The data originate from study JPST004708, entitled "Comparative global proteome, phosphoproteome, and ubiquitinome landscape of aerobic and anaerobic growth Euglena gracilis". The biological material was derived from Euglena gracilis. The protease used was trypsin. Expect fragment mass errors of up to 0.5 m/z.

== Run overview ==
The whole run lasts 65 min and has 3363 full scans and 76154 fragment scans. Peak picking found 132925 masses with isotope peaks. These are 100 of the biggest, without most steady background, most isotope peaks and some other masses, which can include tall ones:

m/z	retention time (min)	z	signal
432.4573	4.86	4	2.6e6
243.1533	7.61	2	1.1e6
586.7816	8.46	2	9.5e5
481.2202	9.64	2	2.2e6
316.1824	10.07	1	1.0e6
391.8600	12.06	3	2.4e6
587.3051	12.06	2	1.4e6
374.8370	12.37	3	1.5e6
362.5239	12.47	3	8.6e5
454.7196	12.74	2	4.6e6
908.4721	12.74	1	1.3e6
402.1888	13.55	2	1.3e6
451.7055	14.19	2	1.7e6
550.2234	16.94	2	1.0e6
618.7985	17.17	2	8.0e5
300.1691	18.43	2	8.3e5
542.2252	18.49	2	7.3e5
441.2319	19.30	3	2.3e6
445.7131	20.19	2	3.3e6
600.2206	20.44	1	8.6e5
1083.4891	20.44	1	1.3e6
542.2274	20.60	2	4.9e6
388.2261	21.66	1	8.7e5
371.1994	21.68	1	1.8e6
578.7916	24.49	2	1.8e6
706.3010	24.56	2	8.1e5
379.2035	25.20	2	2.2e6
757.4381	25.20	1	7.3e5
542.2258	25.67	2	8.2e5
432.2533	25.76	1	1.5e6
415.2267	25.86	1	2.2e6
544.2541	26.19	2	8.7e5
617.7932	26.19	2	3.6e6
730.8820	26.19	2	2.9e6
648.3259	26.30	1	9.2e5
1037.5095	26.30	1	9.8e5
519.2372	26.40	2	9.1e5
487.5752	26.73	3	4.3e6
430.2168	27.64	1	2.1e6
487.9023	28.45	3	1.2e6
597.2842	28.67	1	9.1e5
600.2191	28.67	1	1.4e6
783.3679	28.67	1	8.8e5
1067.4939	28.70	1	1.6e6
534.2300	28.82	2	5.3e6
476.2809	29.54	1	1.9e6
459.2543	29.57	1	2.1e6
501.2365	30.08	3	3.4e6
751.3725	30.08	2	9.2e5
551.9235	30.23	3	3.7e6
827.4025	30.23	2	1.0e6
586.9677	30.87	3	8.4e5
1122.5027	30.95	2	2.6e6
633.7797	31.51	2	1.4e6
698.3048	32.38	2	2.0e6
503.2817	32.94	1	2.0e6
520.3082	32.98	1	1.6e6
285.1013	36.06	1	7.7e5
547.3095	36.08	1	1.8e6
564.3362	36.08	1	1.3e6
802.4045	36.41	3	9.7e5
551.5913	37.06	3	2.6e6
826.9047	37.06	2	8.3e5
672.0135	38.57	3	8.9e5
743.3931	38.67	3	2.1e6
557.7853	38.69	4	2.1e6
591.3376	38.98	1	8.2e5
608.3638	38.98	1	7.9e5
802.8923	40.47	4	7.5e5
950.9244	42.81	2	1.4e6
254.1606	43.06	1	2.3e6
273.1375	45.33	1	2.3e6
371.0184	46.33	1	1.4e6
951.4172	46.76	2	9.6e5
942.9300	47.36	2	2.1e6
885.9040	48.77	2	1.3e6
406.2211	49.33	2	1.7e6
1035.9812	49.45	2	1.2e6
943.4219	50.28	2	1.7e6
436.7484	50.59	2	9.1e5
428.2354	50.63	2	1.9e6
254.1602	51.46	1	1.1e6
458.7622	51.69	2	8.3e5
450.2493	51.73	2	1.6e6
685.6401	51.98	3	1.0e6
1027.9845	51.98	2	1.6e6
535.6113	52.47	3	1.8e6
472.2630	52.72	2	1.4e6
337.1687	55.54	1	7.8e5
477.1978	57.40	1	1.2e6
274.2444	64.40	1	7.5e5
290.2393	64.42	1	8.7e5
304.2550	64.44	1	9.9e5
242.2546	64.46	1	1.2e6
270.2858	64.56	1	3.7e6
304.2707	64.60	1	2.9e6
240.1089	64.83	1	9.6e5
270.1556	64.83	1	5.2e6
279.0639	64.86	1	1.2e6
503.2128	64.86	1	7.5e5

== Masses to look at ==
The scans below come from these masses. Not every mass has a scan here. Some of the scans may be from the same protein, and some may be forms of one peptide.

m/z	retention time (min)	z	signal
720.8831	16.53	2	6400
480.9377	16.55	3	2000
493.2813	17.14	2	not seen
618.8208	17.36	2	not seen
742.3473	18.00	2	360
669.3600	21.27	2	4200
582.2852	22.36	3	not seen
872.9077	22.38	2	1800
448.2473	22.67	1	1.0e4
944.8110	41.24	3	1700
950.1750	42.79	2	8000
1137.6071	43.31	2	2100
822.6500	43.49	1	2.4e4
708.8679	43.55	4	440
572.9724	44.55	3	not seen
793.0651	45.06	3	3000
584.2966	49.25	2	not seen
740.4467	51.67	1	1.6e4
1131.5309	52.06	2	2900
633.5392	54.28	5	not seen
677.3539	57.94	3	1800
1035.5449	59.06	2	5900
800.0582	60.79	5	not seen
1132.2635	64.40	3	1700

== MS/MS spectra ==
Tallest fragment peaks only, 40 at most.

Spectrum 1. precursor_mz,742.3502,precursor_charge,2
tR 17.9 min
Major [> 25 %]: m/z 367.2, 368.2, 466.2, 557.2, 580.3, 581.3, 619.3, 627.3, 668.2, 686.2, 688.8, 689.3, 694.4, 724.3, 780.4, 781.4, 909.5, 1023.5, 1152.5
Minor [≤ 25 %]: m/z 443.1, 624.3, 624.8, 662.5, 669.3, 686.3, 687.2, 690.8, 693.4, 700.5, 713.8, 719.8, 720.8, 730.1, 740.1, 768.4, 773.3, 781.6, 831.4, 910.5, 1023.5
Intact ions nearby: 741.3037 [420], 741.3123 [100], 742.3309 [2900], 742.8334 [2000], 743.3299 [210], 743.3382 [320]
Marked peaks: {"y3": 367.2, "y4": 466.2, "y5": 580.3, "y6": 693.4, "y7": 780.4, "y8": 909.5, "y9": 1023.5, "y10": 1152.5, "y11 2+": 627.3, "b4-H2O": 443.1, "b5-H2O": 557.2, "b6-H2O": 686.2, "b7-H2O": 773.3, "y5 isotope": 581.3, "y7 isotope": 781.4, "y8 isotope": 910.5}
What it could be:
1) ETTENESINVGYK	99%
Source protein: Photosystem II protein D1 (psbA, P06631, Euglena gracilis)

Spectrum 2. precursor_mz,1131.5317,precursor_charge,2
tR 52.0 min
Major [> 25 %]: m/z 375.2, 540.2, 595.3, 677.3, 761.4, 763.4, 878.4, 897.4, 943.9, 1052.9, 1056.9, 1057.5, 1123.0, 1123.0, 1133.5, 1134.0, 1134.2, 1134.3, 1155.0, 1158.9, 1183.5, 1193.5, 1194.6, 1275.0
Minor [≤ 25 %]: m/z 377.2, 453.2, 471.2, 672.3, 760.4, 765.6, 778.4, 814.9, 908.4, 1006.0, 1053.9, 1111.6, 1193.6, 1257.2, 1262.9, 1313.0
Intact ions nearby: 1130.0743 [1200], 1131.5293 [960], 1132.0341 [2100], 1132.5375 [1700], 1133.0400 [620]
Marked peaks: {"y3": 375.2, "y5": 595.3, "y7": 763.4, "y8": 878.4, "y11": 1193.5, "b6": 677.3, "b7": 778.4, "y17-H2O 2+": 897.4, "b7-H2O": 760.4}
What it could be:
1) FDTSLLTSGFSLDDPAGYAER	80%
2) anything else	20%
Source protein: Heat shock protein 90 (Q6WGI6, Euglena gracilis), if the peptide is right

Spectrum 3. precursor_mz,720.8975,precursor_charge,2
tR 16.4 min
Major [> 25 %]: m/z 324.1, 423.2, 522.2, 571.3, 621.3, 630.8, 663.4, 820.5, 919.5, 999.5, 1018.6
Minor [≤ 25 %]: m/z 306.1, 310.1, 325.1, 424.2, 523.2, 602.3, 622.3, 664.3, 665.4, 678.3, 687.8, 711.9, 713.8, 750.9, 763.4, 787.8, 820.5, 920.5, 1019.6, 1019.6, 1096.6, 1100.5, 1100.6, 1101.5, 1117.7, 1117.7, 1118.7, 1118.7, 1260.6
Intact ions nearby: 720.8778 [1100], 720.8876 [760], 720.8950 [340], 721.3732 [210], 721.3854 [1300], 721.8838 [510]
Marked peaks: {"y5": 664.3, "y6": 763.4, "y7": 820.5, "y8": 919.5, "y9": 1018.6, "y10": 1117.7, "y12 2+": 663.4, "b3": 324.1, "b4": 423.2, "b5": 522.2, "b6": 621.3, "b7": 678.3, "b10": 1096.6, "y10-NH3": 1100.6, "b3-H2O": 306.1, "precursor-H2O 2+": 711.9, "b4 isotope": 424.2, "b5 isotope": 523.2, "b6 isotope": 622.3, "y8 isotope": 920.5, "y9 isotope": 1019.6}
What it could be:
1) DHAVVVGVYRPTK	99%
Source protein: rRNA 2'-O-methyltransferase fibrillarin (Nop1p, Q9ZSE3, Euglena gracilis)

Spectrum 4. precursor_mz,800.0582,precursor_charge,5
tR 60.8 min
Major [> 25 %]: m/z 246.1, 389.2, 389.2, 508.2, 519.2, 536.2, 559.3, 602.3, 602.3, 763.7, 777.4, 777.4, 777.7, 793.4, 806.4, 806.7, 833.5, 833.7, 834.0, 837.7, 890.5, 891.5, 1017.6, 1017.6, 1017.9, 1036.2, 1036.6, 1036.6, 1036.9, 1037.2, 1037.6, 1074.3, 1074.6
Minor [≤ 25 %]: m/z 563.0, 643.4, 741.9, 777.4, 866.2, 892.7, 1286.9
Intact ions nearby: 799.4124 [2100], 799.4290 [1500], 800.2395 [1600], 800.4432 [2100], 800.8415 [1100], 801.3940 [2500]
Marked peaks: {"y2": 246.1, "y6": 602.3, "y21 2+": 1074.3, "y30 3+": 1036.2, "b4": 389.2, "b5": 536.2, "b7": 777.4, "b8": 890.5, "b19 2+": 1017.6, "a5": 508.2}
What it could be:
1) STSLFLQIGPGDFLVHHAIALGLHTTTLILVKGALDAR	60%
2) anything else	40%
Source protein: Photosystem I P700 chlorophyll a apoprotein A2 (psaB, P19431, Euglena gracilis), if the peptide is right

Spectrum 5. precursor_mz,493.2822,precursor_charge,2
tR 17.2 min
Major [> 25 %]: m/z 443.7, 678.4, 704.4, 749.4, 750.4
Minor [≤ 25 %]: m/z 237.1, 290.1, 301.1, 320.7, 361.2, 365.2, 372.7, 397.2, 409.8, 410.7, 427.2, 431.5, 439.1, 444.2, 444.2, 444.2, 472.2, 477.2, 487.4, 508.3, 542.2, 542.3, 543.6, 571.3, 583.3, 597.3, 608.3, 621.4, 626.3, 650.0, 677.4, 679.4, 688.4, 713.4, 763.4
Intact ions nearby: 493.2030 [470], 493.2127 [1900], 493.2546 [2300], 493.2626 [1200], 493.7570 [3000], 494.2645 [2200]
Marked peaks: {"y3": 361.2, "y4": 508.3, "y5": 621.4, "y6": 678.4, "y7": 749.4, "y8 2+": 443.7, "b2": 237.1, "b4": 365.2, "b3-H2O": 290.1, "a6": 597.3, "y6 isotope": 679.4, "y7 isotope": 750.4}
What it could be:
1) VHAGIFVSR	99%
Source protein: rRNA 2'-O-methyltransferase fibrillarin (Nop1p, Q9ZSE3, Euglena gracilis)

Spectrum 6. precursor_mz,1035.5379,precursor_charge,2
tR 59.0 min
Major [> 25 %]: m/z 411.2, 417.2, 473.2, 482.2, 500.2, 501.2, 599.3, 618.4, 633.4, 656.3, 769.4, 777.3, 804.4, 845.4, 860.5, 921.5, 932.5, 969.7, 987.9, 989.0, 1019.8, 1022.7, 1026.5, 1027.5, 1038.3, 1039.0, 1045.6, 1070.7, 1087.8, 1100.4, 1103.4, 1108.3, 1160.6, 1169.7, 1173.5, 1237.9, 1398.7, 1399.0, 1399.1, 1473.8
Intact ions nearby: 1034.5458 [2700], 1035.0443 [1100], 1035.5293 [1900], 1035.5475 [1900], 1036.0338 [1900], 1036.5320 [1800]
Marked peaks: {"y3": 417.2, "y7": 845.4, "y8": 932.5, "y9": 1045.6, "y10": 1173.5, "b5": 500.2, "b6": 599.3, "b7": 656.3, "b8": 769.4, "b5-H2O": 482.2, "precursor-H2O 2+": 1026.5}
What it could be:
1) AEDALVGLQQLSEDLAELR	99%
Source protein: Photoactivated adenylate cyclase subunit alpha (pacA, Q8S9F2, Euglena gracilis)

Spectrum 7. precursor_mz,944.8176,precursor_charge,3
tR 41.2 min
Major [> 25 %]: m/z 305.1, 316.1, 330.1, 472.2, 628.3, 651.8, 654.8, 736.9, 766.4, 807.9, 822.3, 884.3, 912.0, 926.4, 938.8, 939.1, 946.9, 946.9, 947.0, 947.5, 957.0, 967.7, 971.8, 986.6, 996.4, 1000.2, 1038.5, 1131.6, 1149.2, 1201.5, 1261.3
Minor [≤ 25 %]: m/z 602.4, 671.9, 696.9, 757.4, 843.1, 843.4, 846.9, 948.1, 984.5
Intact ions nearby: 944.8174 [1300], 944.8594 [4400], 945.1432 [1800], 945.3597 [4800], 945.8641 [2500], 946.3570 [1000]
Marked peaks: {"y3": 305.1, "y6": 628.3, "y9": 984.5, "y18 2+": 967.7, "y21 2+": 1131.6, "b3": 330.1, "b14 2+": 766.4, "b23 3+": 843.4, "b14-H2O 2+": 757.4, "a11": 1201.5, "precursor-H2O 3+": 938.8}
What it could be:
1) EAEIKNGRLAM[Oxidation]NGMFGLEVQSHVTGK	45%
2) EAEIKNGRLAMNGM[Oxidation]FGLEVQSHVTGK	45%
Source protein: Light-harvesting complex I LH38 proteins (P08976, Euglena gracilis)

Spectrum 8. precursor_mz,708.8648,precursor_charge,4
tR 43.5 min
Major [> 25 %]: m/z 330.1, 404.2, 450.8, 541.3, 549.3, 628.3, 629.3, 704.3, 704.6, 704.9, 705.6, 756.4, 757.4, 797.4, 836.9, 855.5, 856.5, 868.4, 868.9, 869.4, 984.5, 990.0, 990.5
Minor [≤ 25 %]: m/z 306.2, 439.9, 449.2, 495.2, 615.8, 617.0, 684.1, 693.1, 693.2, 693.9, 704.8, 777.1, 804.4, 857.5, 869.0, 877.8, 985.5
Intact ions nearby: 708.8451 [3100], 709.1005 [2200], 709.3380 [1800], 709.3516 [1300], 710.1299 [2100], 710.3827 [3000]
Marked peaks: {"y4": 404.2, "y5": 541.3, "y6": 628.3, "y7": 756.4, "y8": 855.5, "y9": 984.5, "y10 2+": 549.3, "y22 3+": 797.4, "b3": 330.1, "b11 2+": 615.8, "b16 2+": 868.9, "b19 3+": 693.1, "precursor-H2O 4+": 704.3, "y6 isotope": 629.3, "y7 isotope": 757.4, "y8 isotope": 856.5, "y9 isotope": 985.5}
What it could be:
1) EAEIKNGRLAM[Oxidation]NGMFGLEVQSHVTGK	45%
2) EAEIKNGRLAMNGM[Oxidation]FGLEVQSHVTGK	40%
Source protein: Light-harvesting complex I LH38 proteins (P08976, Euglena gracilis)

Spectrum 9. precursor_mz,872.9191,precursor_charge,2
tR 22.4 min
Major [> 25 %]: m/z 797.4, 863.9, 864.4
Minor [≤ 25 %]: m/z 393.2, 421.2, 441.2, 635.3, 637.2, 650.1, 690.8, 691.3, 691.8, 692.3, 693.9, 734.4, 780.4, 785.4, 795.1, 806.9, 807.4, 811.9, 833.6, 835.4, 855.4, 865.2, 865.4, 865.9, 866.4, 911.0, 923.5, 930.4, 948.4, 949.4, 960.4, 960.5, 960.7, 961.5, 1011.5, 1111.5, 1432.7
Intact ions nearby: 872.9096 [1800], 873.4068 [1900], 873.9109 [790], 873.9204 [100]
Marked peaks: {"y7": 797.4, "y8": 960.5, "b6": 785.4, "b7": 948.4, "b8": 1111.5, "b7-H2O": 930.4, "y7-NH3 or y12 2+": 780.4, "precursor-H2O 2+": 863.9}
What it could be:
1) EGQK[GG]DIYYITGESK	90%
Source protein: Heat shock protein 90 (Q6WGI6, Euglena gracilis)

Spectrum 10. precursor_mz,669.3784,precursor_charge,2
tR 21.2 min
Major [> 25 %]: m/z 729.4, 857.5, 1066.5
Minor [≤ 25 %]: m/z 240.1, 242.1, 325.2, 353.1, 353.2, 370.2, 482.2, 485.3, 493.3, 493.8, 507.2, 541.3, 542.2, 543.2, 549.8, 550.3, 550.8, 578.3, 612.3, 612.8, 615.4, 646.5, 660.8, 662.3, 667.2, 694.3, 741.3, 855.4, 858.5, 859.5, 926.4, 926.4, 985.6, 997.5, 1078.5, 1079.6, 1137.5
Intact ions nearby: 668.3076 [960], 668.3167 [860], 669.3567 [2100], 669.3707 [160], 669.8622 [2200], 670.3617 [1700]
Marked peaks: {"y4": 615.4, "y5": 729.4, "y6": 857.5, "y7": 985.6, "y7 2+": 493.3, "y8 2+": 549.8, "b2": 240.1, "b3": 353.2, "b8": 1078.5, "y2-H2O": 242.1, "a3": 325.2, "y6 isotope": 858.5, "b8 isotope": 1079.6}
What it could be:
1) [Gln->pyro-Glu]-QQLQQNK[GG]ILK	95%
Source protein: Heat shock protein 90 (Q6WGI6, Euglena gracilis)

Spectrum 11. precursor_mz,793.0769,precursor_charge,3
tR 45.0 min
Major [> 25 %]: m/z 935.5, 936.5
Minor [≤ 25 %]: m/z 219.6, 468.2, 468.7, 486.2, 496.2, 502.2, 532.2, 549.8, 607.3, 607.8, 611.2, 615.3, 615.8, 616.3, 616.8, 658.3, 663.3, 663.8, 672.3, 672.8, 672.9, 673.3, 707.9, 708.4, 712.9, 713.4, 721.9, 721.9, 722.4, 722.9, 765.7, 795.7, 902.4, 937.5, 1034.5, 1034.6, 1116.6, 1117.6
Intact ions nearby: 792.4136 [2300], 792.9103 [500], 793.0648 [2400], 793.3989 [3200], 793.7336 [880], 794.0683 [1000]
Marked peaks: {"y4": 496.2, "y9": 935.5, "y9 2+": 468.2, "y10": 1034.5, "b8": 902.4, "b9 2+": 502.2, "b10": 1116.6, "b11 2+": 615.8, "b12 2+": 672.8, "b13 2+": 722.4, "b12-H2O 2+": 663.3, "b13-H2O 2+": 712.9, "y9 isotope": 936.5, "b10 isotope": 1117.6}
What it could be:
1) GK[GG]SEDSLATLNLVPGVSVYGEK	90%
Source protein: rRNA 2'-O-methyltransferase fibrillarin (Nop1p, Q9ZSE3, Euglena gracilis)

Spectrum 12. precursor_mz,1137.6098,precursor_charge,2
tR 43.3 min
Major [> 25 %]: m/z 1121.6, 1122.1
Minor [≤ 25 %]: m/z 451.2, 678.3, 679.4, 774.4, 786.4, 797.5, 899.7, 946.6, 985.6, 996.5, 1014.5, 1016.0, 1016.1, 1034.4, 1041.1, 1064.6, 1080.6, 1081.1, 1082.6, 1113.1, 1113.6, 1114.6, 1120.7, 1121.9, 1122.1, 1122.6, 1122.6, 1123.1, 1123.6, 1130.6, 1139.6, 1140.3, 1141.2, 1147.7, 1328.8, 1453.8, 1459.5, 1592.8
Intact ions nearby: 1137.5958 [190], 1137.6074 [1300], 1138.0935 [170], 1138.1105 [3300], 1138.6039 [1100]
Marked peaks: -
What it could be: not identified

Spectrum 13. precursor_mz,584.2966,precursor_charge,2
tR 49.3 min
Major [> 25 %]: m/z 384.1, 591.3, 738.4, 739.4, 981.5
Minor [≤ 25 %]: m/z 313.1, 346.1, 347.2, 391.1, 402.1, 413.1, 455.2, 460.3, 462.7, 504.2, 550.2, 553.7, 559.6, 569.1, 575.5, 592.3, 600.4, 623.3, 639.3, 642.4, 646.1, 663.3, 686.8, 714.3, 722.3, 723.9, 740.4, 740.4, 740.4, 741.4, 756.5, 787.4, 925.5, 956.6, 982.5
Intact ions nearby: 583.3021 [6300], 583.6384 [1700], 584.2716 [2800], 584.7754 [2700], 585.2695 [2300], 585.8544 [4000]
Marked peaks: {"y3": 347.2, "y4": 460.3, "y5": 591.3, "y6": 738.4, "y7 2+": 462.7, "y8": 981.5, "b4-NH3": 413.1, "a4": 402.1, "y5 isotope": 592.3, "y6 isotope": 739.4, "y8 isotope": 982.5}
What it could be:
1) ADGWFMISIK	99%
Source protein: rRNA 2'-O-methyltransferase fibrillarin (Nop1p, Q9ZSE3, Euglena gracilis)

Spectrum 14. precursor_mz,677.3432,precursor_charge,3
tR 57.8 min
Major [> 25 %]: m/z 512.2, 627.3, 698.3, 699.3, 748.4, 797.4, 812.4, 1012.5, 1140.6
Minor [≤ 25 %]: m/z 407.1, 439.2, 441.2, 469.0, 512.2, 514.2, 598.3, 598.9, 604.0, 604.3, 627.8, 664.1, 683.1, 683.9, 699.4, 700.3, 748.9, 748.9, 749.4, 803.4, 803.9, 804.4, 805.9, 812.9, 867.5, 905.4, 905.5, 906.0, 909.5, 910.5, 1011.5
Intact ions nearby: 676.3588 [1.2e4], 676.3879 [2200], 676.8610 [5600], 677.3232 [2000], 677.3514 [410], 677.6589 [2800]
Marked peaks: {"y3": 441.2, "y4": 512.2, "y5": 698.3, "y6": 797.4, "y7": 910.5, "y8": 1011.5, "y9": 1140.6, "y10 2+": 627.3, "y11 2+": 683.9, "y12 2+": 748.4, "y13 2+": 812.4, "y14 2+": 905.5, "y14 3+": 604.3, "b3": 407.1, "y5 isotope": 699.3}
What it could be:
1) GYWQELIETLVWAHER	99%
Source protein: Photosystem I P700 chlorophyll a apoprotein A2 (psaB, P19431, Euglena gracilis)

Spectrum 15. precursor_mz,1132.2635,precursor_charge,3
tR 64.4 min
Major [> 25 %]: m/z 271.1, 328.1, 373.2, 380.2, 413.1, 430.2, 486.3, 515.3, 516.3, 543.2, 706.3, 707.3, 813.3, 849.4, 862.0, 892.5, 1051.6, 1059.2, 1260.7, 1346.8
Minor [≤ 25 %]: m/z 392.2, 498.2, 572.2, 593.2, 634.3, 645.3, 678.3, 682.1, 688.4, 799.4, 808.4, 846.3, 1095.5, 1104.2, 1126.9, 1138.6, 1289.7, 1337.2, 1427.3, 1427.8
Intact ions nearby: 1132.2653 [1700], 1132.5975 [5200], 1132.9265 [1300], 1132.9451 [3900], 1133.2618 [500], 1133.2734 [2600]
Marked peaks: {"y3": 373.2, "y4": 486.3, "b4": 430.2, "b5": 543.2, "b6": 706.3, "b10": 1095.5, "b14 2+": 808.4, "b4-NH3": 413.1, "b6-H2O": 688.4, "a5": 515.3, "a8": 849.4, "a6 or b12 2+": 678.3, "b6 isotope": 707.3}
What it could be:
1) TNVDLYNGSMFLLFIATLALFAGWLHLEPK	60%
2) anything else	40%
Source protein: Photosystem I P700 chlorophyll a apoprotein A2 (psaB, P19431, Euglena gracilis), if the peptide is right

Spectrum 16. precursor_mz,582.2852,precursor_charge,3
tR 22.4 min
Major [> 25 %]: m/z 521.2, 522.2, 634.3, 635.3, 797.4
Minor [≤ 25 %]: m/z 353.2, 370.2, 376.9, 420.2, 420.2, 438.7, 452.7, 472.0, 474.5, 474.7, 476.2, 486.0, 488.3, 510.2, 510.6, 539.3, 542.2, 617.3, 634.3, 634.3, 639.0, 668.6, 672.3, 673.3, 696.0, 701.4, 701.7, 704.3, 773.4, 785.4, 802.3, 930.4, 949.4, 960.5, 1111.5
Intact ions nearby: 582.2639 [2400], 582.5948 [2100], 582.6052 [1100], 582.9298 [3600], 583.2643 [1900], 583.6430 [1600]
Same neutral mass as scan 9, in a different charge state and at about the same time. Shared peaks include that scan's b6, b8, y7 and y8.
Marked peaks: {"y4": 420.2, "y5": 521.2, "y6": 634.3, "y7": 797.4, "y8": 960.5, "b5": 672.3, "b6": 785.4, "b7 2+": 474.7, "b8": 1111.5, "y6-NH3": 617.3, "b7-H2O": 930.4, "b4-H2O or y13 3+": 539.3, "y5 isotope": 522.2}
What it could be:
1) EGQK[GG]DIYYITGESK	90%
Source protein: Heat shock protein 90 (Q6WGI6, Euglena gracilis)

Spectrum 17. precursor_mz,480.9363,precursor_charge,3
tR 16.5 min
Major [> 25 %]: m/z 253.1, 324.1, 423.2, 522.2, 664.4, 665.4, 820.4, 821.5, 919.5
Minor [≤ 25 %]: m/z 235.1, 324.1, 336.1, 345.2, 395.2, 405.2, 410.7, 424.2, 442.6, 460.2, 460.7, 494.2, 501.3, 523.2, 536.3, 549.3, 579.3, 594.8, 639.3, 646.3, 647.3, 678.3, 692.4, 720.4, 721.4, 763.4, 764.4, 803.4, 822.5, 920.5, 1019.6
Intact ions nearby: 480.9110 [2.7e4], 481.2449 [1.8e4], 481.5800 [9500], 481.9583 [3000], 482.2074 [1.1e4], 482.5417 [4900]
The same neutral mass as scan 3, in a different charge state and at about the same time. The peaks in common include scan 3's b3, b4, b5, b7, y5, y6, y7 and y8.
Marked peaks: {"y3": 345.2, "y4": 501.3, "y5": 664.4, "y6": 763.4, "y7": 820.4, "y7 2+": 410.7, "y8": 919.5, "y8 2+": 460.2, "y11 2+": 594.8, "y12 3+": 442.6, "b2": 253.1, "b3": 324.1, "b4": 423.2, "b5": 522.2, "b7": 678.3, "b10 2+": 549.3, "y5-H2O": 646.3, "y7-NH3": 803.4, "b2-H2O": 235.1, "b4-H2O": 405.2, "a4": 395.2, "a5": 494.2, "b12-NH3 2+ or b12-H2O 2+": 639.3, "b4 isotope": 424.2, "b5 isotope": 523.2, "y5 isotope": 665.4, "y7 isotope": 821.5, "y8 isotope": 920.5}
What it could be:
1) DHAVVVGVYRPTK	99%
Source protein: rRNA 2'-O-methyltransferase fibrillarin (Nop1p, Q9ZSE3, Euglena gracilis)

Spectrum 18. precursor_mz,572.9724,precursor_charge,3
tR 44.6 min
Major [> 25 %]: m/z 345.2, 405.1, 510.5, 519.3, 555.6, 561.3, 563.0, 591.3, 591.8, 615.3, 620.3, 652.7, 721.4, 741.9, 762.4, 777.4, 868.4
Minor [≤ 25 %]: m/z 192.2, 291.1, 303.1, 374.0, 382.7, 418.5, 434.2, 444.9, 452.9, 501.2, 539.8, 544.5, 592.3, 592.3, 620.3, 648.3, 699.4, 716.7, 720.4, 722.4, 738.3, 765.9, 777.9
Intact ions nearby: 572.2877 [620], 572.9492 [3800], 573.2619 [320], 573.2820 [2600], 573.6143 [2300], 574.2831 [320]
Marked peaks: -
What it could be: unknown

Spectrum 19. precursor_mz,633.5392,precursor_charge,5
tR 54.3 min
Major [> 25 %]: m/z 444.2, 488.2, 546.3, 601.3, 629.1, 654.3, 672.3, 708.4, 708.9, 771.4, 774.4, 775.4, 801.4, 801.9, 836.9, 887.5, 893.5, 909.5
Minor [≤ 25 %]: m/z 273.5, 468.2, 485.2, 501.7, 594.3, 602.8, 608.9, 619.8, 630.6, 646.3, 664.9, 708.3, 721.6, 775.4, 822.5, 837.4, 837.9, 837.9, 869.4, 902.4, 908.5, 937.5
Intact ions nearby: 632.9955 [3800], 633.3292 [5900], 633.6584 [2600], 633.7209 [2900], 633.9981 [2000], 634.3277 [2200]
Marked peaks: {"y4": 488.2, "y5": 601.3, "y6": 672.3, "y7": 771.4, "y8": 908.5, "y12 2+": 664.9, "y13 2+": 708.4, "y14 2+": 801.9, "y15 2+": 836.9, "y16 2+": 893.5, "y17 2+": 937.5, "b7": 774.4, "b8": 887.5, "b8 2+": 444.2, "b10 2+": 546.3, "b11 2+": 602.8, "b12 2+": 646.3, "b4-H2O": 485.2, "b8-H2O": 869.4, "b17-H2O 2+": 909.5, "y6-H2O or y18 3+": 654.3, "b7 isotope": 775.4}
What it could be:
1) LN[Deamidated]HHLSALFGLSSLAWSGHLIHVAIPESR	85%
2) anything else	15%
Source protein: Photosystem I P700 chlorophyll a apoprotein A2 (psaB, P19431, Euglena gracilis)

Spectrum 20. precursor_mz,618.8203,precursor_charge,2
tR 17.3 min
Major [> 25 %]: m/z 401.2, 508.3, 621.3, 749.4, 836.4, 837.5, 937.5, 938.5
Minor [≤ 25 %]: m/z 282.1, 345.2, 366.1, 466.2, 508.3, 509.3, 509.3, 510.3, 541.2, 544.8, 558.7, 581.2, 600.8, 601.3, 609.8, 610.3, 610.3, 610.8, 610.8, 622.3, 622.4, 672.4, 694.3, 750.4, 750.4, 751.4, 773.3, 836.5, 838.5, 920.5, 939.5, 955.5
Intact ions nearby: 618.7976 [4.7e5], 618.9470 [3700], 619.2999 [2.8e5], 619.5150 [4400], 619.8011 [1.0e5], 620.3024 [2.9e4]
Marked peaks: {"y3": 345.2, "y4": 508.3, "y5": 621.3, "y6": 749.4, "y7": 836.4, "y8": 937.5, "b5": 401.2, "y8-NH3": 920.5, "b4-H2O": 282.1, "precursor-H2O 2+": 609.8, "y5 isotope": 622.3, "y6 isotope": 750.4, "y8 isotope": 938.5}
What it could be:
1) GGGQTSQLYAVR	99%
Source protein: 40S small subunit ribosomal protein uS9 (A0A7L5NVG8, Euglena gracilis)

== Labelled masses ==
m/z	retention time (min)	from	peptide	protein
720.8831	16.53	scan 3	DHAVVVGVYRPTK	Nop1p
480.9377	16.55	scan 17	DHAVVVGVYRPTK	Nop1p
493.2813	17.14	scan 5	VHAGIFVSR	Nop1p
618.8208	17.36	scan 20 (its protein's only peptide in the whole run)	GGGQTSQLYAVR	40S small subunit ribosomal protein uS9 (A0A7L5NVG8) (rests on one peptide)
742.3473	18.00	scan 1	ETTENESINVGYK	psbA
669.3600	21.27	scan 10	[Gln->pyro-Glu]-QQLQQNK[GG]ILK	Heat shock protein 90 (Q6WGI6)
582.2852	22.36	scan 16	EGQK[GG]DIYYITGESK	Heat shock protein 90 (Q6WGI6)
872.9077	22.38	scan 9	EGQK[GG]DIYYITGESK	Heat shock protein 90 (Q6WGI6)
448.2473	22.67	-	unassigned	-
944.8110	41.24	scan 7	EAEIKNGRLAM[Oxidation]NGMFGLEVQSHVTGK (site uncertain)	Light-harvesting complex I LH38 proteins (P08976)
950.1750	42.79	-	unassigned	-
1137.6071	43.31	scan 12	unassigned	-
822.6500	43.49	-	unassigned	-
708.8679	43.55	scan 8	EAEIKNGRLAM[Oxidation]NGMFGLEVQSHVTGK (site uncertain)	Light-harvesting complex I LH38 proteins (P08976)
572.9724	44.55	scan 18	unassigned	-
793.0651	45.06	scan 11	GK[GG]SEDSLATLNLVPGVSVYGEK	Nop1p
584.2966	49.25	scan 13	ADGWFMISIK	Nop1p
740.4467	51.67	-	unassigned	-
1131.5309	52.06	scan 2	FDTSLLTSGFSLDDPAGYAER (uncertain)	Heat shock protein 90 (Q6WGI6), if the peptide is right
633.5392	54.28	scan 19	LN[Deamidated]HHLSALFGLSSLAWSGHLIHVAIPESR	psaB
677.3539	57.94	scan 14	GYWQELIETLVWAHER	psaB
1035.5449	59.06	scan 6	AEDALVGLQQLSEDLAELR	pacA
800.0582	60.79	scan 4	STSLFLQIGPGDFLVHHAIALGLHTTTLILVKGALDAR (uncertain)	psaB, if the peptide is right
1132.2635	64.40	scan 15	TNVDLYNGSMFLLFIATLALFAGWLHLEPK (uncertain)	psaB, if the peptide is right

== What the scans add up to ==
- Scans 3, 5, 11, 13 and 17: 4 peptides of rRNA 2'-O-methyltransferase fibrillarin (Nop1p, Q9ZSE3, Euglena gracilis). These scans cover residues 47-77, 217-226 and 266-278 of its 281 residues.
- Scans 9, 10 and 16: 2 peptides of Heat shock protein 90 (Q6WGI6, Euglena gracilis). These scans cover residues 349-358 and 434-447 of its 638 residues. Scan 2 may belong here too.
- Scans 14 and 19: 2 peptides of Photosystem I P700 chlorophyll a apoprotein A2 (psaB, P19431, Euglena gracilis). These scans cover residues 175-203 and 669-684 of its 734 residues. Scans 4 and 15 may belong here too.